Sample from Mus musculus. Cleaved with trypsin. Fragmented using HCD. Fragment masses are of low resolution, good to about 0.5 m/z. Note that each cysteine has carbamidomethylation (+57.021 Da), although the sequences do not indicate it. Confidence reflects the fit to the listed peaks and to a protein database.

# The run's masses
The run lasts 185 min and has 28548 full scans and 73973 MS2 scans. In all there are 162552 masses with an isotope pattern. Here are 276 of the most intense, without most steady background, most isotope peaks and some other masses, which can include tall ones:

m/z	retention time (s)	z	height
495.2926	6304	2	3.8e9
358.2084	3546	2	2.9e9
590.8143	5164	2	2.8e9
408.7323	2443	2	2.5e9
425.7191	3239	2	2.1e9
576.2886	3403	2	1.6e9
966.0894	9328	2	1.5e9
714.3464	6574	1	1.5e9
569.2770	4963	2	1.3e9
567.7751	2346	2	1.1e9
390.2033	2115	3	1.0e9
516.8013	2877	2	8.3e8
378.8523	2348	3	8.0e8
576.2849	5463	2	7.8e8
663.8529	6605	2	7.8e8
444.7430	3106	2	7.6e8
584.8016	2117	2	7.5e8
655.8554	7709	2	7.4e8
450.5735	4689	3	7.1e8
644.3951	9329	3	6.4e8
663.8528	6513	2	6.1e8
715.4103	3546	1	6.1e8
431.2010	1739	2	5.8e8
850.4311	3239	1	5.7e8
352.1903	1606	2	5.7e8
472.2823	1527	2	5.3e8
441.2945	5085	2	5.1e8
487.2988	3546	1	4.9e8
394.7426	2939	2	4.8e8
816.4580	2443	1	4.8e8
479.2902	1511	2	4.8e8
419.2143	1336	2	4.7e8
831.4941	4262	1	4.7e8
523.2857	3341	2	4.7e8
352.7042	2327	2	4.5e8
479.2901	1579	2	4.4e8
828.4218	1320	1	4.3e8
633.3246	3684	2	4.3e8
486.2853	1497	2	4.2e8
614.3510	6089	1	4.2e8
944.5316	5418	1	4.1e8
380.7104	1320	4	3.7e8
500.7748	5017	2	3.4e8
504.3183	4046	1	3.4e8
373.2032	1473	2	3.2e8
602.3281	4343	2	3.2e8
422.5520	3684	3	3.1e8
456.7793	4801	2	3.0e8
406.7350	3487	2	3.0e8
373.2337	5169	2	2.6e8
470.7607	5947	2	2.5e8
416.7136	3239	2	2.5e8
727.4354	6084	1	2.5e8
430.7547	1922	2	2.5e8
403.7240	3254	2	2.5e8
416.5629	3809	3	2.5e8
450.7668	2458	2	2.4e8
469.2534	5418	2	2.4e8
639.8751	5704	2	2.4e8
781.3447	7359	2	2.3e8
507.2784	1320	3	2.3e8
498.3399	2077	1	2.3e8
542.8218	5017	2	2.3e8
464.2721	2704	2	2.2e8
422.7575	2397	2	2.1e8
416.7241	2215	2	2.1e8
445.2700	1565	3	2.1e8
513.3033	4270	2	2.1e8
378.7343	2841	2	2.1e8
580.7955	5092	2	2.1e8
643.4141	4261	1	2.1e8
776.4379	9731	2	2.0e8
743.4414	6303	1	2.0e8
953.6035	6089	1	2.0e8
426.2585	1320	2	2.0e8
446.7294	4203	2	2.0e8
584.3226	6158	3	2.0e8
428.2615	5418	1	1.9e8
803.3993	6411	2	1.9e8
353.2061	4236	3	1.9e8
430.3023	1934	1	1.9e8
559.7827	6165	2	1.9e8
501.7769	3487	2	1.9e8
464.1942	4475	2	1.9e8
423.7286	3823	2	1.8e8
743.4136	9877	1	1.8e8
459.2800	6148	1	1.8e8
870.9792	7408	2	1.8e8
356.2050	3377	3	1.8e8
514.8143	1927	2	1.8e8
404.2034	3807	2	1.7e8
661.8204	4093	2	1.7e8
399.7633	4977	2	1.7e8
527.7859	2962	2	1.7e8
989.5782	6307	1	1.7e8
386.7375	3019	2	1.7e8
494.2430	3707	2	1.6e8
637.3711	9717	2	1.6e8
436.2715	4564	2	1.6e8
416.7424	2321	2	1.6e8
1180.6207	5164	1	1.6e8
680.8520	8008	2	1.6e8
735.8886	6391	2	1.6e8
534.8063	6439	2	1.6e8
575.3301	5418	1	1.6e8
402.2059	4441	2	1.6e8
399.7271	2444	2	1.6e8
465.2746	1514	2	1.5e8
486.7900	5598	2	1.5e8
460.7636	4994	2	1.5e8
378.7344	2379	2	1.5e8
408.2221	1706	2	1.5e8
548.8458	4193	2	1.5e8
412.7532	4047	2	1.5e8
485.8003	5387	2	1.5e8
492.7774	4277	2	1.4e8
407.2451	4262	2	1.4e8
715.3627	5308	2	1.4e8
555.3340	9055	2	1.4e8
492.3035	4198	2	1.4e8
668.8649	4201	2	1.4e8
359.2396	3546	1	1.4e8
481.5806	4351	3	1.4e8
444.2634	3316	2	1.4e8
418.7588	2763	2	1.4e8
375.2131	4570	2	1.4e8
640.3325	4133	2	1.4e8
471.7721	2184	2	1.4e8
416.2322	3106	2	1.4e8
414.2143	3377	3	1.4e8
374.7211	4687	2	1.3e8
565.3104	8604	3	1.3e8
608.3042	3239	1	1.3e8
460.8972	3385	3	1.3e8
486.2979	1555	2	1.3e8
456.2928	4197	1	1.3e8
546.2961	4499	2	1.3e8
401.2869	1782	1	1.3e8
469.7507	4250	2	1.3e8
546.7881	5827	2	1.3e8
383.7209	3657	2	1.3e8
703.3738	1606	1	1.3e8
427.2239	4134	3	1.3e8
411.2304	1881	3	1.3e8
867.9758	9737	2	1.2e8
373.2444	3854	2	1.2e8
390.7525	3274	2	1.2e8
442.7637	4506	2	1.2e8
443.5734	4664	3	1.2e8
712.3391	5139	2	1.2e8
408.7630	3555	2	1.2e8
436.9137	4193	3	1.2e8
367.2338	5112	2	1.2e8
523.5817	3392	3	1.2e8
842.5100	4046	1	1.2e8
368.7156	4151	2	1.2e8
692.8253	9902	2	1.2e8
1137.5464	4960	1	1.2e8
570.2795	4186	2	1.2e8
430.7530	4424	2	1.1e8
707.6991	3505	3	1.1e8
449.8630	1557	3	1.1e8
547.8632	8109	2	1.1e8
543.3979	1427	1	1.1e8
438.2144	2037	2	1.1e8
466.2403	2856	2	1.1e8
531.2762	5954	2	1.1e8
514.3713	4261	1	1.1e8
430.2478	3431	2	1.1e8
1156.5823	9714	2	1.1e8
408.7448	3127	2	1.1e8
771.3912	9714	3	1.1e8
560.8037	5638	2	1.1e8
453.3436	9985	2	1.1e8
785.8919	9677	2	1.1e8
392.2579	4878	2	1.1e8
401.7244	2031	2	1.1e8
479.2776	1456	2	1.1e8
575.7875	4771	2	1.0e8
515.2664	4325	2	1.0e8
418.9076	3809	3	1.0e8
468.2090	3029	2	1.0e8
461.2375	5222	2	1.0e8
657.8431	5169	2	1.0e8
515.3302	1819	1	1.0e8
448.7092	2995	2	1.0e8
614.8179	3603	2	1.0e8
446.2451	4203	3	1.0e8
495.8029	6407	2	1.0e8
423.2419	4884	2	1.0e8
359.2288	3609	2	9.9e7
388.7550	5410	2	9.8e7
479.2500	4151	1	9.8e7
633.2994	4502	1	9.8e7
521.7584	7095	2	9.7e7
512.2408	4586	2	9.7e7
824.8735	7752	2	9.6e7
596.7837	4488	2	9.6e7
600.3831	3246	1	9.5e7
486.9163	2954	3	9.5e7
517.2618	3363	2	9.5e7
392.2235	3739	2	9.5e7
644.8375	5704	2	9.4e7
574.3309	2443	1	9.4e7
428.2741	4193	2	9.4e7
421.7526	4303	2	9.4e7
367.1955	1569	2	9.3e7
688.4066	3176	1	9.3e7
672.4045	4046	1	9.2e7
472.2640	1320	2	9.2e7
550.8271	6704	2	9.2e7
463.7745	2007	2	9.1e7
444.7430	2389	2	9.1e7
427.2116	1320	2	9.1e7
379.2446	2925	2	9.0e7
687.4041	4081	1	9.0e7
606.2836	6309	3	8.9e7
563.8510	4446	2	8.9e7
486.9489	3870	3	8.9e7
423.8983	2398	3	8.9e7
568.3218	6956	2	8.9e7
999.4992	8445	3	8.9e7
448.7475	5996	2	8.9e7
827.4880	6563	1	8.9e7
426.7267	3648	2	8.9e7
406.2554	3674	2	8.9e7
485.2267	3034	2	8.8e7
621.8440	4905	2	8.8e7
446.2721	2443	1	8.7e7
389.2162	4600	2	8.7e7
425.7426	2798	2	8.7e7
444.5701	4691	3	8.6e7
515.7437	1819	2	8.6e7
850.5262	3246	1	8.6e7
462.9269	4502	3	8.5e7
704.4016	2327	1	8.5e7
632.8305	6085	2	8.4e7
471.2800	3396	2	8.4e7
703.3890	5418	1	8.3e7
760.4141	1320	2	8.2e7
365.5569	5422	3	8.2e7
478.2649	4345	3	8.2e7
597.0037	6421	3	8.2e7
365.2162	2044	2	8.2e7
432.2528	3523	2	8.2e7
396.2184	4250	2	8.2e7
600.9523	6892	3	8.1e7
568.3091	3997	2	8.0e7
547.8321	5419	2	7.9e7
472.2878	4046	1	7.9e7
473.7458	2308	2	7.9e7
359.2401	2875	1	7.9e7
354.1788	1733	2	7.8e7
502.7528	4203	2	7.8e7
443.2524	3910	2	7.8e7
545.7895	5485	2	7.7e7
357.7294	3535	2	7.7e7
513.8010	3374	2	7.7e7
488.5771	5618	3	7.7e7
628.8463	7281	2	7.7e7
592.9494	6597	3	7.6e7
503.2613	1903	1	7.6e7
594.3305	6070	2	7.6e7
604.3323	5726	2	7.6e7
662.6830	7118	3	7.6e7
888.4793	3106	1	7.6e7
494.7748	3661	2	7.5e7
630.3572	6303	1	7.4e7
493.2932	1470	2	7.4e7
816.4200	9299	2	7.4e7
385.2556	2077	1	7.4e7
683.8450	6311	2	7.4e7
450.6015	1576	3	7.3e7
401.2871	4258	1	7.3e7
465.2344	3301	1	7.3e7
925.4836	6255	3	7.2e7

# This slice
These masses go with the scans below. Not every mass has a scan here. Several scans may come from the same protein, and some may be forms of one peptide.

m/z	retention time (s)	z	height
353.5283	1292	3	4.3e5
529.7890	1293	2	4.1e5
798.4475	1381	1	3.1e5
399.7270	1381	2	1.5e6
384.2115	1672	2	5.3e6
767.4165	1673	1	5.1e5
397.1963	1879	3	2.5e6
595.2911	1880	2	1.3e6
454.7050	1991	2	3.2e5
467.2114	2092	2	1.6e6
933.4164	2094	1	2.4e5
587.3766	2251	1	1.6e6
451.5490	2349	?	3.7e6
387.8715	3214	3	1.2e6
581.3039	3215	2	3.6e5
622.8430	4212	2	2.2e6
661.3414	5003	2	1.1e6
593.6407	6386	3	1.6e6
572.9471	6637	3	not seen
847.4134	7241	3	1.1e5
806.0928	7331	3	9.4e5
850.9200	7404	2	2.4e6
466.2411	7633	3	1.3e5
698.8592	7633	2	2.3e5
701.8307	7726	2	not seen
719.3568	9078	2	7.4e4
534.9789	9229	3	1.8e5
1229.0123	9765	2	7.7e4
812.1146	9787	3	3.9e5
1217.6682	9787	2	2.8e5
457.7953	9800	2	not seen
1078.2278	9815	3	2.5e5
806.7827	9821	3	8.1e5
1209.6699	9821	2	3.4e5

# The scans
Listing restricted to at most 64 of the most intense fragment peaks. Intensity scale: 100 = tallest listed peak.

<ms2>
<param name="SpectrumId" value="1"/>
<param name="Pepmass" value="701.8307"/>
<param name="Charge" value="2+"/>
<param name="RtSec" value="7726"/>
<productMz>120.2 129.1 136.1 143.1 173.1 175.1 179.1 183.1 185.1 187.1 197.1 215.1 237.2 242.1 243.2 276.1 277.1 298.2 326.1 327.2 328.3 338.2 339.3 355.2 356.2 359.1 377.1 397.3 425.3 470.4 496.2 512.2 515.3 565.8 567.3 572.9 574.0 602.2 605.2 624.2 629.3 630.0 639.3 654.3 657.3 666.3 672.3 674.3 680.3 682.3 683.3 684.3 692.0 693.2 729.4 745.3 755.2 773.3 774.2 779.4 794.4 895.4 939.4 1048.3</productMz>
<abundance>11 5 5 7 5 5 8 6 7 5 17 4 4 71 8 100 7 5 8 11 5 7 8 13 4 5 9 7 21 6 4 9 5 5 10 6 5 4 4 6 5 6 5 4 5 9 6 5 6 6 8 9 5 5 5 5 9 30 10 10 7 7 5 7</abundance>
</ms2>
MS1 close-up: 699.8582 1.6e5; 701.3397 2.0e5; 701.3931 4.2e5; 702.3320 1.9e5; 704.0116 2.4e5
Top candidate: AAVIPPMVSCTPC, probability 99%
Ions assigned: b2+ at 143.1, y1+ at 179.1, b3+ at 242.1, y2+ at 276.1, a4+ at 327.2, b4+ at 355.2, b4+ 13C at 356.2, y3-H2O+ at 359.1, y3+ at 377.1, y5+ at 624.2, b7+ at 680.3, b8+ at 779.4, y9+ at 1048.3

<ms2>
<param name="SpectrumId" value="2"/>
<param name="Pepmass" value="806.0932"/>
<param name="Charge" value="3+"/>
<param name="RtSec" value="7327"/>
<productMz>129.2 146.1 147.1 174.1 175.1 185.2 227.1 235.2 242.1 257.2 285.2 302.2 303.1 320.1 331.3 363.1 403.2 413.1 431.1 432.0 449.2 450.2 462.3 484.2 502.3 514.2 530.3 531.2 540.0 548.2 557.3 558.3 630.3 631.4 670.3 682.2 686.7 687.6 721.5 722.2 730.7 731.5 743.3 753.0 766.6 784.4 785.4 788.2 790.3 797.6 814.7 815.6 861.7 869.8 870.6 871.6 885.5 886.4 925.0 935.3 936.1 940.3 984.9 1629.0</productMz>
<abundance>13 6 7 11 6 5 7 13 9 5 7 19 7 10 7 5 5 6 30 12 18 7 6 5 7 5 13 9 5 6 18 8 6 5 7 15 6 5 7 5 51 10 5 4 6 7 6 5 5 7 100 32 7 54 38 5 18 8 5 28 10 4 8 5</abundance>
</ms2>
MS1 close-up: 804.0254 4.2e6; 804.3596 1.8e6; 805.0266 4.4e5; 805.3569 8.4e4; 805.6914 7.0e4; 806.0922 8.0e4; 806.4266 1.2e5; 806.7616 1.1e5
Top candidate: EW[Trp->Kynurenin]EVLQPAPHQVITNLPEGVR, probability 90%
Ions assigned: y2-NH3+ at 257.2, b2-H2O+ at 302.2, b2+ at 320.1, y3+ at 331.3, b3-H2O+ at 431.1, b3-H2O+ 13C at 432.0, b3+ at 449.2, b3+ 13C at 450.2, b4-H2O+ at 530.3, b4+ at 548.2, y5+ at 557.3, y5+ 13C at 558.3, y6+ at 670.3, y12++ at 682.2, y13-H2O++ at 721.5, y13++ at 730.7, y7+ at 784.4, y15++ at 814.7, y16-H2O++ or y16-NH3++ at 869.8, y8+ at 885.5, y17++ at 935.3, b8-NH3+ at 940.3, y18++ at 984.9

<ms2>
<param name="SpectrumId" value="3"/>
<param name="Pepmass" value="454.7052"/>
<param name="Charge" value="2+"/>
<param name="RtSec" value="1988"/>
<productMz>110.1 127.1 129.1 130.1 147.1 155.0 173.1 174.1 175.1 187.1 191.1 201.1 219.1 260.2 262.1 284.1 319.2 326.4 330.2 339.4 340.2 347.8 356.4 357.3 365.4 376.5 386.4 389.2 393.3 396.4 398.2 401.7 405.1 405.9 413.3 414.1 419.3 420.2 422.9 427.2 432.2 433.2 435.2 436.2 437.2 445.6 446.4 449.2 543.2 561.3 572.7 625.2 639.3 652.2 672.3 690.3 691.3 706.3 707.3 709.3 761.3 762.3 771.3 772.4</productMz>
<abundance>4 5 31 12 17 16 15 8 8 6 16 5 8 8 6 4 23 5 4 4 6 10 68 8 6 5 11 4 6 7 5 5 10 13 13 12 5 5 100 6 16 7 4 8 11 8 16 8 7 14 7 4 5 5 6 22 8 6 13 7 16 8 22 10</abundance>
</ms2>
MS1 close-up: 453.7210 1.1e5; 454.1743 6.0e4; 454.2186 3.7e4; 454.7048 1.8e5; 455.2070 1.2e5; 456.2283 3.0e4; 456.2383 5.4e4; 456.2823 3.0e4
Top candidate: M[Oxidation]AEEIGDK, probability 99%
Ions assigned: y1-H2O+ at 129.1, y1+ at 147.1, a2+ at 191.1, b2-H2O+ at 201.1, b2+ at 219.1, y2+ at 262.1, y3+ at 319.2, b3-H2O+ at 330.2, y4+ at 432.2, y5-H2O+ at 543.2, y5+ at 561.3, y6-H2O+ at 672.3, y6+ at 690.3, y6+ 13C at 691.3, y7+ at 761.3, b7+ at 762.3

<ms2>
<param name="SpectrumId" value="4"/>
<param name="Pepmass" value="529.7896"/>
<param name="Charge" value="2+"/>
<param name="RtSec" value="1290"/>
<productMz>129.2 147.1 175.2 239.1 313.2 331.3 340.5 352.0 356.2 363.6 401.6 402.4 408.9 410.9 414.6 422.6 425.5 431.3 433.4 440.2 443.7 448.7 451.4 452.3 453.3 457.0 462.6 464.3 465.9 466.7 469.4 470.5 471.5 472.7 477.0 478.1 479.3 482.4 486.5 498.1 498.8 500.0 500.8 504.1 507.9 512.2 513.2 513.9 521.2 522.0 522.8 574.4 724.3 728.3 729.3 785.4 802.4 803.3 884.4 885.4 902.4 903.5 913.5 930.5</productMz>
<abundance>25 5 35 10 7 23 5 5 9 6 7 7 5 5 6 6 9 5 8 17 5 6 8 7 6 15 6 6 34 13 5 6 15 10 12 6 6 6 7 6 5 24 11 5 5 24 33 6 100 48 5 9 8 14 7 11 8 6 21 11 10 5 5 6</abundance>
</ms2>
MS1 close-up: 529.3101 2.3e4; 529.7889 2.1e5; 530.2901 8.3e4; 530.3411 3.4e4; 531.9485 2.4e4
Top candidate: KQVENERR, probability 99%
Ions assigned: y1+ at 175.2, b2-H2O+ at 239.1, y2-H2O+ at 313.2, y2+ at 331.3, b3+ at 356.2, y7++ at 465.9, prec-H2O++ at 521.2, y4+ at 574.4, b6+ at 728.3, b6+ 13C at 729.3, y6-NH3+ at 785.4, y6+ at 802.4, b7+ at 884.4, b7+ 13C at 885.4, y7-NH3+ at 913.5, y7+ at 930.5

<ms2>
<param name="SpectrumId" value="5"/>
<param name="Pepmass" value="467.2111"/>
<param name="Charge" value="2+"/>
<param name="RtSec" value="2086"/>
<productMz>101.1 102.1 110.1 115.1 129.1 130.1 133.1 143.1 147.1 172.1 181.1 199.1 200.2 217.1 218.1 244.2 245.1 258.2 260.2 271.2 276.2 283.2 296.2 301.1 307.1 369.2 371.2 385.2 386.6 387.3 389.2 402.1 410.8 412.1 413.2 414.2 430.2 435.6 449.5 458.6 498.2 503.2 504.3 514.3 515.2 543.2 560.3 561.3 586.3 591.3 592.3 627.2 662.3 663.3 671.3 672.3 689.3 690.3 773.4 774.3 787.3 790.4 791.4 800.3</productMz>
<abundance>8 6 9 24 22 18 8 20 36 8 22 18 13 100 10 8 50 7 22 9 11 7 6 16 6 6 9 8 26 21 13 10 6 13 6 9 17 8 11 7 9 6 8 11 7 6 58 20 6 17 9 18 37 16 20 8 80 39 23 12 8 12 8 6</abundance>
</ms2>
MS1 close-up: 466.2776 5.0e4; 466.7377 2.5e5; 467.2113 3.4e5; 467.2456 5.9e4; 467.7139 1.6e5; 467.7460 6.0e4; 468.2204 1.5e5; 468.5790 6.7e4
Top candidate: DEEGNEIK, probability 98%
Ions assigned: y1-H2O+ at 129.1, y1+ at 147.1, a2+ at 217.1, b2+ at 245.1, y2+ at 260.2, y3-H2O+ at 371.2, y3+ at 389.2, y4+ at 503.2, y5-NH3+ at 543.2, y5+ at 560.3, y5+ 13C at 561.3, y6-H2O+ at 671.3, y6+ at 689.3, y6+ 13C at 690.3, b7+ at 787.3, y7-H2O+ at 800.3

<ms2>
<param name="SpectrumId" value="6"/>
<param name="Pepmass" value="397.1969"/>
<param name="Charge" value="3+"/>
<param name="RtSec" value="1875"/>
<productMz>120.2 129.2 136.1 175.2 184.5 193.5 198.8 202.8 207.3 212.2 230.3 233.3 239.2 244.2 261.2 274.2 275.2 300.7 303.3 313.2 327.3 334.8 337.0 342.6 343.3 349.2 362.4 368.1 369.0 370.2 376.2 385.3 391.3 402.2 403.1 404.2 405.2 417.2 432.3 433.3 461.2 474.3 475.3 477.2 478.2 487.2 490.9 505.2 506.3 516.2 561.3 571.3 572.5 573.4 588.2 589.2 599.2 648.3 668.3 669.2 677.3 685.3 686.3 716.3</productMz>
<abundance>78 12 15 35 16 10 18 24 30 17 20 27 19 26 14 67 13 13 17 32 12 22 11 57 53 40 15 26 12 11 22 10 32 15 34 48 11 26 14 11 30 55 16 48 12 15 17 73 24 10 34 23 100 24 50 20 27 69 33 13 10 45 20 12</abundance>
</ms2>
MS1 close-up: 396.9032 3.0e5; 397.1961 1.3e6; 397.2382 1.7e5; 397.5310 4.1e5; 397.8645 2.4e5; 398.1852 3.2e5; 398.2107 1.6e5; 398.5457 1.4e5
Top candidate: RSCTPNAEVR, probability 99%
Ions assigned: a1+ at 129.2, y1+ at 175.2, b3++ at 202.8, b2+ at 244.2, y2+ at 274.2, y6++ at 343.3, prec-H2O+++ at 391.3, y3+ at 403.1, b3+ at 404.2, b3+ 13C at 405.2, y4+ at 474.3, y4+ 13C at 475.3, b4-H2O+ at 487.2, b4+ at 505.2, b4+ 13C at 506.3, y5+ at 588.2, y5+ 13C at 589.2, y6+ at 685.3, y6+ 13C at 686.3, b6+ at 716.3

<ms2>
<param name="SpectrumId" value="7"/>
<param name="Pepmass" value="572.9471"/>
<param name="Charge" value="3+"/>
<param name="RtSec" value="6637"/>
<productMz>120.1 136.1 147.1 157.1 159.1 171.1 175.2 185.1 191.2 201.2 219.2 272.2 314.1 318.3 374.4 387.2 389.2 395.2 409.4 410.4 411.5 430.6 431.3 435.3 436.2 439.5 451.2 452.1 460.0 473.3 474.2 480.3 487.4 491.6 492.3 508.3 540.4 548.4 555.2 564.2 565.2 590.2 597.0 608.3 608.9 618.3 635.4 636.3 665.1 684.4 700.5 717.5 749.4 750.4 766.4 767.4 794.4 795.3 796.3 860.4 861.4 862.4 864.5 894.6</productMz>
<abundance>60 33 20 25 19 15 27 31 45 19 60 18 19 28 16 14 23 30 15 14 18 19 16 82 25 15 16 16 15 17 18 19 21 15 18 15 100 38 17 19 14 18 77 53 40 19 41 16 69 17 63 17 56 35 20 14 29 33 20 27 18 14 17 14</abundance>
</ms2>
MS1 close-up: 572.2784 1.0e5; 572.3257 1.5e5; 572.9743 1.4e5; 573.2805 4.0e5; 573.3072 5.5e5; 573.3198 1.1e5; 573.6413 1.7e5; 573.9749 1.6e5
Top candidate: IAEM[Oxidation]EYSGANSIFLR, probability 99%
Ions assigned: immonium F at 120.1, immonium Y at 136.1, a2+ or y1-H2O+ at 157.1, y1+ at 175.2, b2+ at 185.1, b3+ at 314.1, y5++ at 318.3, y3+ at 435.3, y3+ 13C at 436.2, y8++ at 439.5, y4+ at 548.4, y10++ at 564.2, b5+ at 590.2, y5-NH3+ at 618.3, y5+ at 635.4, y5+ 13C at 636.3, y6+ at 749.4, y6+ 13C at 750.4, y8-NH3+ at 860.4, y8-NH3+ 13C at 861.4

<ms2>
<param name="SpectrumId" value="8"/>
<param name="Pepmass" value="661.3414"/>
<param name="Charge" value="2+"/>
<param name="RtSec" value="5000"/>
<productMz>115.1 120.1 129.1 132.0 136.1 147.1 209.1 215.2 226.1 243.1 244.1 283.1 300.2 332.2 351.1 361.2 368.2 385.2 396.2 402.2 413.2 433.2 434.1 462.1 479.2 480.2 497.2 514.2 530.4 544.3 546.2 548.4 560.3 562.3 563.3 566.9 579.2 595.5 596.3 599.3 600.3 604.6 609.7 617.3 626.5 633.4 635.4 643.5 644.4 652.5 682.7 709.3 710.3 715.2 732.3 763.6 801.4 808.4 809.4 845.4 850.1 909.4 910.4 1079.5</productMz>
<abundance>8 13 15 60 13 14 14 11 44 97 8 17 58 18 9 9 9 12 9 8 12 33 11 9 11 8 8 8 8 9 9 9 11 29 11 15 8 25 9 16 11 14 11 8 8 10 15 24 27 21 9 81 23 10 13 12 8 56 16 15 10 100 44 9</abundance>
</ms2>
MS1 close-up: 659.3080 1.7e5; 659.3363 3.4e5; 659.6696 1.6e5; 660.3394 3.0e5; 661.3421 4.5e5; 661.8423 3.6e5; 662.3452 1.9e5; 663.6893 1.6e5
Top candidate: NQGLTVFETGQK, probability 99%
Ions assigned: immonium F at 120.1, y1-H2O+ at 129.1, y1+ at 147.1, a2+ at 215.2, b2-NH3+ at 226.1, b2+ at 243.1, b3-NH3+ at 283.1, b3+ at 300.2, y3+ at 332.2, a4+ at 385.2, b4-NH3+ at 396.2, b4+ at 413.2, y4+ at 433.2, y4+ 13C at 434.1, b5-NH3+ at 497.2, b5+ at 514.2, y5-H2O+ at 544.3, y5+ at 562.3, y5+ 13C at 563.3, prec-H2O++ at 652.5, y6+ at 709.3, y6+ 13C at 710.3, a7+ at 732.3, y7+ at 808.4, y7+ 13C at 809.4, y8+ at 909.4, y8+ 13C at 910.4, y10+ at 1079.5

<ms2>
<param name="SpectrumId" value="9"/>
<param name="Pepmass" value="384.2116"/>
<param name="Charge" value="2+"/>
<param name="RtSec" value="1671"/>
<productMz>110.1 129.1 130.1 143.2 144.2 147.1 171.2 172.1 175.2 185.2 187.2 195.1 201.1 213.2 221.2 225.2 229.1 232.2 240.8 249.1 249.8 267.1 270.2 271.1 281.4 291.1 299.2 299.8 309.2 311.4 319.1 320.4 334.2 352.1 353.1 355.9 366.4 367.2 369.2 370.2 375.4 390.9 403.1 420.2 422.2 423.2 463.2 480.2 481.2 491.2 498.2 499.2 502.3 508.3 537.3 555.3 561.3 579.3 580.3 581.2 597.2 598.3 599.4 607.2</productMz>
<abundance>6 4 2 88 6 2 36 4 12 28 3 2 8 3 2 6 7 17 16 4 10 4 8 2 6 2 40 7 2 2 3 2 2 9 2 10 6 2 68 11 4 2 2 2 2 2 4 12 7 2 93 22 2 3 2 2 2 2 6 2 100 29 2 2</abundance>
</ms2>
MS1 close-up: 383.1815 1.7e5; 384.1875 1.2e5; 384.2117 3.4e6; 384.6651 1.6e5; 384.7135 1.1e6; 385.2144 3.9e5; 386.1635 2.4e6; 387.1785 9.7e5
Top candidate: GLVEHGR, probability 99%
Ions assigned: immonium H at 110.1, a2+ at 143.2, b2+ at 171.2, y1+ at 175.2, y2+ at 232.2, y4-H2O++ at 240.8, y4++ at 249.8, b3+ at 270.2, y5++ at 299.2, y3-NH3+ at 352.1, y3-NH3+ 13C at 353.1, y6++ at 355.9, y3+ at 369.2, y3+ 13C at 370.2, y4-H2O+ at 480.2, y4+ at 498.2, y4+ 13C at 499.2, a5+ at 508.3, y5-H2O+ at 579.3, y5-NH3+ at 580.3, y5-NH3+ 13C at 581.2, y5+ at 597.2, y5+ 13C at 598.3

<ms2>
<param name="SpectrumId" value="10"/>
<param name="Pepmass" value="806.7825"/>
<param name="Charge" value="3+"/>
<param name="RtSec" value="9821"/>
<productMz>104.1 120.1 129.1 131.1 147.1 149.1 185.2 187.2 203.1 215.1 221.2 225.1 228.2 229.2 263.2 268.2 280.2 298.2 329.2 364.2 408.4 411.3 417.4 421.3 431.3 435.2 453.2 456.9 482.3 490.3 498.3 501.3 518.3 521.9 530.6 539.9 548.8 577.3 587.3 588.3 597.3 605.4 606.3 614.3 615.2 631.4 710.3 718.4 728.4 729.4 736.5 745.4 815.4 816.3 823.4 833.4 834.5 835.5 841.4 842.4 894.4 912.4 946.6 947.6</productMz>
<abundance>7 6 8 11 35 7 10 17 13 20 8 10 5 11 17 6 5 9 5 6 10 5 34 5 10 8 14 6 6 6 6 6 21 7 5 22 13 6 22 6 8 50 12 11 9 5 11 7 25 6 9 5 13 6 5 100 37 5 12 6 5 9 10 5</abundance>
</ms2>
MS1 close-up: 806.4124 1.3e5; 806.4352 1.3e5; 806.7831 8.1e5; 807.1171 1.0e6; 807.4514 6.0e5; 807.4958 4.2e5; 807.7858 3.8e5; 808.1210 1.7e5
Top candidate: ITTDPTVLATTLNMLPGLIHSPL, probability 90%
Ions assigned: immonium M at 104.1, a2+ at 187.2, b2+ at 215.1, y2+ at 229.2, b3-H2O+ or y3-H2O+ at 298.2, y8++ at 417.4, b4+ at 431.3, y4-H2O+ at 435.2, y4+ at 453.2, b11-H2O++ at 548.8, y11-H2O++ at 587.3, b12-H2O++ at 605.4, b12++ at 614.3, b7-H2O+ at 710.3, y7-H2O+ at 718.4, b7+ at 728.4, b7+ 13C at 729.4, y7+ at 736.5, y8-H2O+ at 815.4, y8-H2O+ 13C at 816.3, b8-H2O+ at 823.4, y8+ at 833.4, y8+ 13C at 834.5, b8+ at 841.4, b8+ 13C at 842.4, b9-H2O+ at 894.4, b9+ at 912.4, y9+ at 946.6, y9+ 13C at 947.6

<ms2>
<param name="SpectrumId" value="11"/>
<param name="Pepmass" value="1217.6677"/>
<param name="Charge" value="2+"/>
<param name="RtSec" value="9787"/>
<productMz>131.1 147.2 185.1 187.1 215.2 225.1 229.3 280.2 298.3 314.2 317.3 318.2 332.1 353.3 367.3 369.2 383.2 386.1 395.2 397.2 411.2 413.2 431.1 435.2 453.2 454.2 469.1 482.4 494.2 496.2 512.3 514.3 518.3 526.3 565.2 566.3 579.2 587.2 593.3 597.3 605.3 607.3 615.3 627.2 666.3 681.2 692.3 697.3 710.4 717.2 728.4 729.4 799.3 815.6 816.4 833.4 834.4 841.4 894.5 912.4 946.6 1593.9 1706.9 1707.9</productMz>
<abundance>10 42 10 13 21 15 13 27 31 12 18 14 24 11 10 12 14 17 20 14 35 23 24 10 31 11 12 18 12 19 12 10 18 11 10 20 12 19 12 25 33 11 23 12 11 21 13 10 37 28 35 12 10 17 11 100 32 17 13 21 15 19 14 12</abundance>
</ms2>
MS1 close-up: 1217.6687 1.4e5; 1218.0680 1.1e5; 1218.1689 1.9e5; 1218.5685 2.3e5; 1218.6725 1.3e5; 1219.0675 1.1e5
Relative to scan 10, this peptide measures about 16.00 Da heavier. The peaks in common include scan 10's b4+, b7+, b8+, b9+, y2+, y4+, y8+ and y9+.
Top candidate: ITTDPTVLATTLNM[Oxidation]LPGLIHSPL, probability 90%
Ions assigned: a2+ at 187.1, b2+ at 215.2, y2+ at 229.3, b4-H2O+ at 413.2, b4+ at 431.1, y4-H2O+ at 435.2, y4+ at 453.2, y4+ 13C at 454.2, y5+ at 566.3, b7-H2O+ at 710.4, b7+ at 728.4, b7+ 13C at 729.4, y8+ at 833.4, y8+ 13C at 834.4, b8+ at 841.4, b9-H2O+ at 894.5, b9+ at 912.4, y9+ at 946.6, y15+ at 1593.9, y16+ at 1706.9, y16+ 13C at 1707.9

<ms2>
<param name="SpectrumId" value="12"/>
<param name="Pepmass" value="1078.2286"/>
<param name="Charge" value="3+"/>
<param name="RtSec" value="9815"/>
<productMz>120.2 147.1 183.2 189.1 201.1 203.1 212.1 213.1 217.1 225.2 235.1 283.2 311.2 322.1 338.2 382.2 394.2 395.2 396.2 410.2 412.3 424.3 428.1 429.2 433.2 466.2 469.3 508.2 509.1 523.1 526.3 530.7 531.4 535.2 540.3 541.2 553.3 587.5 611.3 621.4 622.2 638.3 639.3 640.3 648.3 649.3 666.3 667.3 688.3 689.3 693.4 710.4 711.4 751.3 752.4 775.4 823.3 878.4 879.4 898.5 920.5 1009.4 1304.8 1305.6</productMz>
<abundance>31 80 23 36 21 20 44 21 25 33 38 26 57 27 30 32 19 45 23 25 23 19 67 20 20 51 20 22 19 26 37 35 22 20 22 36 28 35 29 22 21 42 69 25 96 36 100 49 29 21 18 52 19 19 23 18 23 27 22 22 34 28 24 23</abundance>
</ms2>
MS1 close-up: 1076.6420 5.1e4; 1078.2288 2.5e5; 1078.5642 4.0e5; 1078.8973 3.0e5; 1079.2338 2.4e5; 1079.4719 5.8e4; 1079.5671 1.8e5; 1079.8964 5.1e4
Top candidate: SHIQSLPDLSLLPNVTGGLAPLPSAGDLFSTD, probability 90%
Ions assigned: immonium F at 120.2, y2-H2O+ at 217.1, b2+ at 225.2, y2+ at 235.1, y3+ at 322.1, b3+ at 338.2, b7++ at 382.2, b4+ at 466.2, y4+ at 469.3, b5-H2O+ at 535.2, b5+ at 553.3, b6-H2O+ at 648.3, b6-H2O+ 13C at 649.3, b6+ at 666.3, b6+ 13C at 667.3, b8+ at 878.4, y10+ at 1009.4, b12+ at 1304.8, b12+ 13C at 1305.6

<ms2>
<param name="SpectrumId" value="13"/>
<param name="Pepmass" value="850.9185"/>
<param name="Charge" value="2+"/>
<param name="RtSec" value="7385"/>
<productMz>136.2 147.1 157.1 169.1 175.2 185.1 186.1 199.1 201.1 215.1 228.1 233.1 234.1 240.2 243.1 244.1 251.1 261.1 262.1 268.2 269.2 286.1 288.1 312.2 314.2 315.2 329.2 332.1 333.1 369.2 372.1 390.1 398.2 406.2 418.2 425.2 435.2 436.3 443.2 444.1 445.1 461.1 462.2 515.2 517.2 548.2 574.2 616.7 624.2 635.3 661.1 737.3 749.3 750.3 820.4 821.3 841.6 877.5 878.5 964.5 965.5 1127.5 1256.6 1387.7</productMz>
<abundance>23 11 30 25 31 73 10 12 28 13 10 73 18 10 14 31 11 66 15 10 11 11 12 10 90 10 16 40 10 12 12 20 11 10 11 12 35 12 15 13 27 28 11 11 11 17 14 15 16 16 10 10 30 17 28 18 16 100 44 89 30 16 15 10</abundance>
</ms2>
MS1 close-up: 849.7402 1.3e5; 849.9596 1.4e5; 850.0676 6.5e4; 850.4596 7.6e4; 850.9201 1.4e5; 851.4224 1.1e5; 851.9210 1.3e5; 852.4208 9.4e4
Against scan 7, the neutral mass is about 16.00 Da lighter. Shared peaks include scan 7's b2+, b3+, y1+, y3+, y4+, y5+ and y6+. Moved by the same mass: that scan's b5+ to 574.2.
Top candidate: IAEMEYSGANSIFLR, probability 99%
Ions assigned: immonium Y at 136.2, a2+ or y1-H2O+ at 157.1, y1+ at 175.2, b2+ at 185.1, a3+ at 286.1, y2+ at 288.1, b3+ at 314.2, y3-NH3+ at 418.2, y3+ at 435.2, y3+ 13C at 436.3, b4+ at 445.1, y4+ at 548.2, b5+ at 574.2, y5+ at 635.3, b6+ at 737.3, y6+ at 749.3, y6+ 13C at 750.3, y7+ at 820.4, y7+ 13C at 821.3, y8+ at 877.5, y8+ 13C at 878.5, y9+ at 964.5, y9+ 13C at 965.5, y10+ at 1127.5, y11+ at 1256.6, y12+ at 1387.7

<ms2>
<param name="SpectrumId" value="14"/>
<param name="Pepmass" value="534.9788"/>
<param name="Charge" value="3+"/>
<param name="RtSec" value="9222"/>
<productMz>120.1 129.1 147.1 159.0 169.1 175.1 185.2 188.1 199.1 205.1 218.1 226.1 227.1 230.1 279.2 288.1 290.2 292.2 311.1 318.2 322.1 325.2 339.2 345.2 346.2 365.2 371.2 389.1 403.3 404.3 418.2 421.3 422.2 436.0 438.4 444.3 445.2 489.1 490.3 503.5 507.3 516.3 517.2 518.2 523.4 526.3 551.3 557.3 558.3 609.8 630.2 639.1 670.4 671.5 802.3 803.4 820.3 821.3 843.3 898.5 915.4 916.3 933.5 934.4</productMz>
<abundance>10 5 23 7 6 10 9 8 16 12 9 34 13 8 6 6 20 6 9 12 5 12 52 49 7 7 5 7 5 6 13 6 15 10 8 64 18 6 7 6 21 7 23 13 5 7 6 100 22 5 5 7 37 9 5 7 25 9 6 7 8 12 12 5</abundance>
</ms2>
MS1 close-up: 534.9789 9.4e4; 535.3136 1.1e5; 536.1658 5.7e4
Top candidate: VW[Trp->Kynurenin]INTSDIILVGLR, probability 90%
Ions assigned: y1+ at 175.1, y5++ at 279.2, y2+ at 288.1, b2+ at 290.2, y3+ at 345.2, b3+ at 403.3, y4+ at 444.3, y4+ 13C at 445.2, b4+ at 517.2, y5+ at 557.3, y5+ 13C at 558.3, y6+ at 670.4, y6+ 13C at 671.5, b7+ at 820.3, b7+ 13C at 821.3, y8+ at 898.5, b8-H2O+ at 915.4, b8+ at 933.5, b8+ 13C at 934.4

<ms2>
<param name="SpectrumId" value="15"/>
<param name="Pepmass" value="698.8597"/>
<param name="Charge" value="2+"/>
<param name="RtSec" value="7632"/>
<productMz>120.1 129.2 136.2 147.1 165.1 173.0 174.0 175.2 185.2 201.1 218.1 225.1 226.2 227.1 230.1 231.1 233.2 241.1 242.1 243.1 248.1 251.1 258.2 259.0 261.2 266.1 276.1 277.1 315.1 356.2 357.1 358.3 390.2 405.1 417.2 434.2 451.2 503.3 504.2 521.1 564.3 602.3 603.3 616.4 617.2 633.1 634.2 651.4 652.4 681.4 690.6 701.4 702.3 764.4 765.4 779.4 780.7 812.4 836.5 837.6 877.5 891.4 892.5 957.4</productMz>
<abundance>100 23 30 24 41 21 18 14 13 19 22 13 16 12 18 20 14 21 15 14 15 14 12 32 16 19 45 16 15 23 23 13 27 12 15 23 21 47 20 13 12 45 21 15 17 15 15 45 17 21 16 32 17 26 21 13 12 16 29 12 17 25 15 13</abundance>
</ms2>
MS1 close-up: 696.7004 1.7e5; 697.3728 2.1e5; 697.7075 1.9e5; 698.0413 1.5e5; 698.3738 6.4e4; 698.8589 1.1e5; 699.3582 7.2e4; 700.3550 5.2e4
Top candidate: FQEDIISIW[Trp->Kynurenin]NK, probability 90%
Ions assigned: y1+ at 147.1, a2+ at 248.1, b2-H2O+ at 258.2, b2-NH3+ at 259.0, y2+ at 261.2, b2+ at 276.1, b3+ at 405.1, y3-NH3+ at 434.2, y3+ at 451.2, y4+ at 564.3, y5+ at 651.4, y5+ 13C at 652.4, y6+ at 764.4, y7+ at 877.5

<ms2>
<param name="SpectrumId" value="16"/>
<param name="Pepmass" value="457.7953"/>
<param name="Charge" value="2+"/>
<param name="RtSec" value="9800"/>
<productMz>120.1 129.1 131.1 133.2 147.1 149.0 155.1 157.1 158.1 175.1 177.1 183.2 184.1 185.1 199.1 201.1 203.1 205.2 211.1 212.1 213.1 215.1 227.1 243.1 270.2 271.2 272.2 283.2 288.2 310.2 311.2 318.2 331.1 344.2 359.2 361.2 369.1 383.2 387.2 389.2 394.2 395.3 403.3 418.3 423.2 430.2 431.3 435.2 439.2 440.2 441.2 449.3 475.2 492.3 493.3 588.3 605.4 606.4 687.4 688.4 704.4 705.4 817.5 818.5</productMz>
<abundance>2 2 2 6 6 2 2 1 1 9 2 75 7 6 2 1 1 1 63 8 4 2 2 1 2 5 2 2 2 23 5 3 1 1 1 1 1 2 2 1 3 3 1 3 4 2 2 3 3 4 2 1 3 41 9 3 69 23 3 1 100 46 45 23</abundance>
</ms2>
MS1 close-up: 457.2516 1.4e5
Top candidate: PLVLGFLR, probability 99%
Ions assigned: immonium F at 120.1, y1+ at 175.1, a2+ at 183.2, b2+ at 211.1, y2-NH3+ at 271.2, b3+ at 310.2, y3-NH3+ at 418.3, b4+ at 423.2, y3+ at 435.2, y4-NH3+ at 475.2, y4+ at 492.3, y4+ 13C at 493.3, y5-NH3+ at 588.3, y5+ at 605.4, y5+ 13C at 606.4, y6-NH3+ at 687.4, y6-NH3+ 13C at 688.4, y6+ at 704.4, y6+ 13C at 705.4, y7+ at 817.5, y7+ 13C at 818.5

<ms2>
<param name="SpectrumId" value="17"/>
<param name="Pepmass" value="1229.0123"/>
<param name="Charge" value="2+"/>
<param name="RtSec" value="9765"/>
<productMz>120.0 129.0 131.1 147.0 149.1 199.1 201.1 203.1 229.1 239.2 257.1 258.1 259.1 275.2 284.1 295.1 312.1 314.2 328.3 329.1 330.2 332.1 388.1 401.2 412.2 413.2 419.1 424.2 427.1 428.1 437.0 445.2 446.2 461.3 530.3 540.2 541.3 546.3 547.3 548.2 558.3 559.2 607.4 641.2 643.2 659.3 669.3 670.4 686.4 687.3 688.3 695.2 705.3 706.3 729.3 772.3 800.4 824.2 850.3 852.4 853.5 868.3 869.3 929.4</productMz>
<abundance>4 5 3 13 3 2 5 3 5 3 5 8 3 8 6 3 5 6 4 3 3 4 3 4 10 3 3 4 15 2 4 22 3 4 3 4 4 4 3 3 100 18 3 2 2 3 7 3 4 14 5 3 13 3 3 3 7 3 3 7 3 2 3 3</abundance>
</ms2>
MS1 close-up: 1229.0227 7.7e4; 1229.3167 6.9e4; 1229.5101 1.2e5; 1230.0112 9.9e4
Top candidate: [Acetyl]-ADTDLFM[Oxidation]ECEEEELEPWQK, probability 99%
Ions assigned: immonium F at 120.0, y1+ at 147.0, a2+ at 201.1, b2+ at 229.1, y2+ at 275.2, b3-H2O+ at 312.1, b3+ at 330.2, b4-H2O+ at 427.1, b4-H2O+ 13C at 428.1, b4+ at 445.2, b4+ 13C at 446.2, y3+ at 461.3, a5+ at 530.3, b5+ or y4+ at 558.3, y5-H2O+ at 669.3, b6-H2O+ or y5+ at 687.3, b6+ at 705.3, b6+ 13C at 706.3, y6+ at 800.4, b7+ at 852.4, b7+ 13C at 853.5, y7+ at 929.4

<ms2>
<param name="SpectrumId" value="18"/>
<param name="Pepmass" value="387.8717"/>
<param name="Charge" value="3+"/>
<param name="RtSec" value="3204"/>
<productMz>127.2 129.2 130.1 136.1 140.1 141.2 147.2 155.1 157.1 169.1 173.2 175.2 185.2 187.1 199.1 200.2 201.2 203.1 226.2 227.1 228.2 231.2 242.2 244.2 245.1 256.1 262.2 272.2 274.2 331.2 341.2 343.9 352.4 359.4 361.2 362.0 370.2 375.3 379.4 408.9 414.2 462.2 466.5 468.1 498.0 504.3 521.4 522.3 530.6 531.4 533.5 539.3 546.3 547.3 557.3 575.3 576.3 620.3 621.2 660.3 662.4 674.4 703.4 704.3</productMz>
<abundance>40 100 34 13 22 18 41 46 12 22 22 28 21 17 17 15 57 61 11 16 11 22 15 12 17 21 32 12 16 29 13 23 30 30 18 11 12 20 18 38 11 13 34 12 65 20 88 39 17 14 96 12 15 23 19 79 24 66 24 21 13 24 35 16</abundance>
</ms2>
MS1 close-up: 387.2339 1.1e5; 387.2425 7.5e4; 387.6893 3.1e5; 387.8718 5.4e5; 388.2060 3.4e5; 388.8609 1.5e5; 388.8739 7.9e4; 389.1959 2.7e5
Top candidate: TEDLKAEIDK, probability 99%
Ions assigned: y1-H2O+ at 129.2, y1+ at 147.2, a2+ at 203.1, b2+ at 231.2, y2+ at 262.2, y6++ at 352.4, y3+ at 375.3, y7++ at 408.9, y8++ at 466.5, y4+ at 504.3, y5+ at 575.3, y5+ 13C at 576.3, y6+ at 703.4, y6+ 13C at 704.3

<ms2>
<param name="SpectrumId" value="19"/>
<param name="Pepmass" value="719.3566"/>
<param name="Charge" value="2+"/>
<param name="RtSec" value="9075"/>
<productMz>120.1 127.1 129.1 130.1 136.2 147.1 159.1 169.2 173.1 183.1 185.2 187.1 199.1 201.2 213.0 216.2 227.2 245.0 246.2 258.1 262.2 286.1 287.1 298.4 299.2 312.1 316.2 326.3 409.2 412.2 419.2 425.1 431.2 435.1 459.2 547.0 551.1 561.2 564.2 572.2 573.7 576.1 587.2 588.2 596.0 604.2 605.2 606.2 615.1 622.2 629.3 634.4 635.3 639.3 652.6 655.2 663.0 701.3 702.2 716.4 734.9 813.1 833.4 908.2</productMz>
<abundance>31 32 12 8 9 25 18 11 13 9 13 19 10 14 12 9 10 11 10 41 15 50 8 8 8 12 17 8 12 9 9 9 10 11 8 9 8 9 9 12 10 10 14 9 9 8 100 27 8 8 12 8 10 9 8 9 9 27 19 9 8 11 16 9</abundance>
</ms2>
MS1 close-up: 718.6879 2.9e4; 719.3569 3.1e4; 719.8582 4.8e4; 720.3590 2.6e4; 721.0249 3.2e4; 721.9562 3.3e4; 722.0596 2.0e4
Top candidate: no reliable match

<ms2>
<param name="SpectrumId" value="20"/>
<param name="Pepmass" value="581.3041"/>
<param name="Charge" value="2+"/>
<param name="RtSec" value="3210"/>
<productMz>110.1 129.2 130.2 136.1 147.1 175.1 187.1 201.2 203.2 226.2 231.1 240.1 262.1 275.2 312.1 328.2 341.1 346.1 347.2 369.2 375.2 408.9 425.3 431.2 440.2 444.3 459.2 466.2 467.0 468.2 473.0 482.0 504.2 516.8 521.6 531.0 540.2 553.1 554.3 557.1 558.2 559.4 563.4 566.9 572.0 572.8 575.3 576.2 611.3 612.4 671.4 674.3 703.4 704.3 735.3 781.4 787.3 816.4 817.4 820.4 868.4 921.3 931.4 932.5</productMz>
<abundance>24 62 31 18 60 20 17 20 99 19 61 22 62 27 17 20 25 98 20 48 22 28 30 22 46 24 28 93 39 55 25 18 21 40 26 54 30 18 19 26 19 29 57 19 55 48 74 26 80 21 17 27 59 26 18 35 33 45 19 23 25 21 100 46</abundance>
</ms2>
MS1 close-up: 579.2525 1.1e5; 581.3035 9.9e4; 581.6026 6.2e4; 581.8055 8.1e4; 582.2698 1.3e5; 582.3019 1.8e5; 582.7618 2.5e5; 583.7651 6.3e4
Same neutral mass as scan 18, at another charge and at about the same time. Shared peaks include that scan's y1+, y2+, y3+, y4+, y5+, y6+, y7++ and y8++.
Top candidate: TEDLKAEIDK, probability 99%
Ions assigned: y1-H2O+ at 129.2, y1+ at 147.1, a2+ at 203.2, b2+ at 231.1, y2+ at 262.1, b3-H2O+ at 328.2, b3+ at 346.1, y3+ at 375.2, y7++ at 408.9, a4+ at 431.2, b4+ at 459.2, y8++ at 466.2, y4+ at 504.2, y9++ at 531.0, a5+ at 559.4, prec-H2O++ at 572.0, y5+ at 575.3, y5+ 13C at 576.2, y6+ at 703.4, y6+ 13C at 704.3, b7+ at 787.3, y7+ at 816.4, y7+ 13C at 817.4, y8+ at 931.4, y8+ 13C at 932.5

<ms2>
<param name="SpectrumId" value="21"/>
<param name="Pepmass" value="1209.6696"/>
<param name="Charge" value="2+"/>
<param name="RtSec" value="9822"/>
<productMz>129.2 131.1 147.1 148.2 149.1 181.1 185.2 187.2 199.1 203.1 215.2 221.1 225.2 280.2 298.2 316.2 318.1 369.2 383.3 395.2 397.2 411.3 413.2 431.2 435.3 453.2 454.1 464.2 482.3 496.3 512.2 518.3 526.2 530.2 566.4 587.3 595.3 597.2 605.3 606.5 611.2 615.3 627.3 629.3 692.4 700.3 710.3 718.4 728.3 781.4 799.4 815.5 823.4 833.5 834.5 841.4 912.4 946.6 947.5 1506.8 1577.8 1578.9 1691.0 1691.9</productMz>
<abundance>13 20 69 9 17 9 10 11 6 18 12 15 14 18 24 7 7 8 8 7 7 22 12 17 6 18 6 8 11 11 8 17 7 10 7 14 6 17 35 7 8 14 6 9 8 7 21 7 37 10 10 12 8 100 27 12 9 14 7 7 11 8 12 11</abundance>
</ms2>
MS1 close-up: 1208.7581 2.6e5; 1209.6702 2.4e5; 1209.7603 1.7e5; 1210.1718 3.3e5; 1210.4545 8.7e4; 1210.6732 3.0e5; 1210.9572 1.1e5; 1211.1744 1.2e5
The same neutral mass as scan 10, in a different charge state and at about the same time. Recurring here: scan 10's b2+, b4+, b7+, b8+, b9+, y4+, y8+ and y9+.
Top candidate: ITTDPTVLATTLNMLPGLIHSPL, probability 99%
Ions assigned: a2+ at 187.2, b2+ at 215.2, b3-H2O+ or y3-H2O+ at 298.2, b4-H2O+ at 413.2, b4+ at 431.2, y4-H2O+ at 435.3, y4+ at 453.2, y4+ 13C at 454.1, y5+ at 566.4, y11-H2O++ at 587.3, b6-H2O+ at 611.2, b6+ at 629.3, a7+ at 700.3, b7-H2O+ at 710.3, y7-H2O+ at 718.4, b7+ at 728.3, y8-H2O+ at 815.5, b8-H2O+ at 823.4, y8+ at 833.5, y8+ 13C at 834.5, b8+ at 841.4, b9+ at 912.4, y9+ at 946.6, y9+ 13C at 947.5, y14+ at 1506.8, y15+ at 1577.8, y15+ 13C at 1578.9, y16+ at 1691.0, y16+ 13C at 1691.9

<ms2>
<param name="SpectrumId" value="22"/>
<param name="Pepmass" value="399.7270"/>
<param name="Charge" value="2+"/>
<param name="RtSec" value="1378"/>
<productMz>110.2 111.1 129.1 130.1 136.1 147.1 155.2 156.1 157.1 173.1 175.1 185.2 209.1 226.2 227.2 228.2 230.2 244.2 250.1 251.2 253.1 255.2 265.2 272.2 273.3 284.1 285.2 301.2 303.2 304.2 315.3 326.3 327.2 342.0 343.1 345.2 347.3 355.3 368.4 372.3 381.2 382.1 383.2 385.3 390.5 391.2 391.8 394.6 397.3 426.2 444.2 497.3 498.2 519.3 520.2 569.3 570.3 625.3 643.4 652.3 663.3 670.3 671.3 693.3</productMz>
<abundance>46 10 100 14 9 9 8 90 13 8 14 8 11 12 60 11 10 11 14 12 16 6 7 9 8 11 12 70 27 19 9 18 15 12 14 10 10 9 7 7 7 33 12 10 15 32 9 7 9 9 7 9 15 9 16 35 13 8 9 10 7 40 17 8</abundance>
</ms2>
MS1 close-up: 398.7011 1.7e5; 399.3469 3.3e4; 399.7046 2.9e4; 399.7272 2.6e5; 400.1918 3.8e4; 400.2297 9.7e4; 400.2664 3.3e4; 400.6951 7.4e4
Top candidate: KTATAVAH, probability 99%
Ions assigned: immonium H at 110.2, y1+ at 156.1, y2-H2O+ at 209.1, y2+ at 227.2, b2+ at 230.2, b3-NH3+ at 284.1, y6++ at 285.2, b3+ at 301.2, y3+ at 326.3, prec-H2O++ at 391.2, y4+ at 397.3, y5+ at 498.2, y6+ at 569.3, y6+ 13C at 570.3, b7-H2O+ at 625.3, b7+ at 643.4, y7-H2O+ at 652.3, y7+ at 670.3, y7+ 13C at 671.3

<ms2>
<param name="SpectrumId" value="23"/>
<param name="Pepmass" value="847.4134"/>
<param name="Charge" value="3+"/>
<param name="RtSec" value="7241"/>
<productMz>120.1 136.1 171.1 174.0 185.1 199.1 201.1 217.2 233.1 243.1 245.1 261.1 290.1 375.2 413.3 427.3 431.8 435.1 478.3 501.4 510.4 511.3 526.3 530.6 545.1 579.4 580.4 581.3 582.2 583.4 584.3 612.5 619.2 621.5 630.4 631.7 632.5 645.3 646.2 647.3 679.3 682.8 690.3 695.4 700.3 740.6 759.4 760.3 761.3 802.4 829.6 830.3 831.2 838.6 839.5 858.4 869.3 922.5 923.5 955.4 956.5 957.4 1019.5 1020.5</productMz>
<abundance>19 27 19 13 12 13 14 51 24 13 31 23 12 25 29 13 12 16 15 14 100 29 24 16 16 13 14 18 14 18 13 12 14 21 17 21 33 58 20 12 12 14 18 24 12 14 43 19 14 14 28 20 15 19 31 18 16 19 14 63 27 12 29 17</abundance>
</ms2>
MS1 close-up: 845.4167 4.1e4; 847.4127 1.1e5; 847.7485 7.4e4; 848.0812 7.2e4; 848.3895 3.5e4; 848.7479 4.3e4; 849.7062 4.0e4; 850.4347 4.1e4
Top candidate: VW[Trp->Kynurenin]EDRPSSAGSTPFPYNPLIM[Oxidation]R, probability 85%
Ions assigned: immonium F at 120.1, immonium Y at 136.1, b2+ at 290.1, y3+ at 435.1, y8++ at 510.4, b12-H2O++ at 630.4, y10++ at 632.5, y5+ at 645.3, y5+ 13C at 646.2, y11++ at 682.8, b5+ at 690.3, y6+ at 759.4, y6+ 13C at 760.3, y7+ at 922.5, y8+ at 1019.5, y8+ 13C at 1020.5

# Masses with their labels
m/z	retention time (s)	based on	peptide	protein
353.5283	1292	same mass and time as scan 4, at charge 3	KQVENERR	-
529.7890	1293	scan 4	KQVENERR	-
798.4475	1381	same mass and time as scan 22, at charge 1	KTATAVAH	Rps16
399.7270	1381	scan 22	KTATAVAH	Rps16
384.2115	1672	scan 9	GLVEHGR	-
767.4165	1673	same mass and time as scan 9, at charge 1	GLVEHGR	-
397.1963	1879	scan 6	RSCTPNAEVR	-
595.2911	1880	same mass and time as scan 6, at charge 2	RSCTPNAEVR	-
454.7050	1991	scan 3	M[Oxidation]AEEIGDK	-
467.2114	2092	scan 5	DEEGNEIK	-
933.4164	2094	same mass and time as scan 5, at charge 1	DEEGNEIK	-
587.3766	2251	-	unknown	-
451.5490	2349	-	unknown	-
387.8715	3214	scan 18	TEDLKAEIDK	Ing4
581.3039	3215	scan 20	TEDLKAEIDK	Ing4
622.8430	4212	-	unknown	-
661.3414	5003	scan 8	NQGLTVFETGQK	Cdc40
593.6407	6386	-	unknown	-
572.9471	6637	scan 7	IAEM[Oxidation]EYSGANSIFLR	-
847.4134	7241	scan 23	VW[Trp->Kynurenin]EDRPSSAGSTPFPYNPLIM[Oxidation]R	-
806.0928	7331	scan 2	EW[Trp->Kynurenin]EVLQPAPHQVITNLPEGVR	-
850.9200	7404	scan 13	IAEMEYSGANSIFLR	-
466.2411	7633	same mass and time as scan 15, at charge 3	FQEDIISIW[Trp->Kynurenin]NK	-
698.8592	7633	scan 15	FQEDIISIW[Trp->Kynurenin]NK	-
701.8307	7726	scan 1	AAVIPPMVSCTPC	-
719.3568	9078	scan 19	unknown	-
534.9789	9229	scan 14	VW[Trp->Kynurenin]INTSDIILVGLR	Eif1ax
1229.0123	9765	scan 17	[Acetyl]-ADTDLFM[Oxidation]ECEEEELEPWQK	-
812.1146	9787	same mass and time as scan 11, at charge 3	ITTDPTVLATTLNM[Oxidation]LPGLIHSPL	-
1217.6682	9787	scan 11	ITTDPTVLATTLNM[Oxidation]LPGLIHSPL	-
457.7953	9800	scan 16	PLVLGFLR	-
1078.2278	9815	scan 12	SHIQSLPDLSLLPNVTGGLAPLPSAGDLFSTD	Rprd1b
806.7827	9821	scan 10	ITTDPTVLATTLNMLPGLIHSPL	-
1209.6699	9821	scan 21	ITTDPTVLATTLNMLPGLIHSPL	-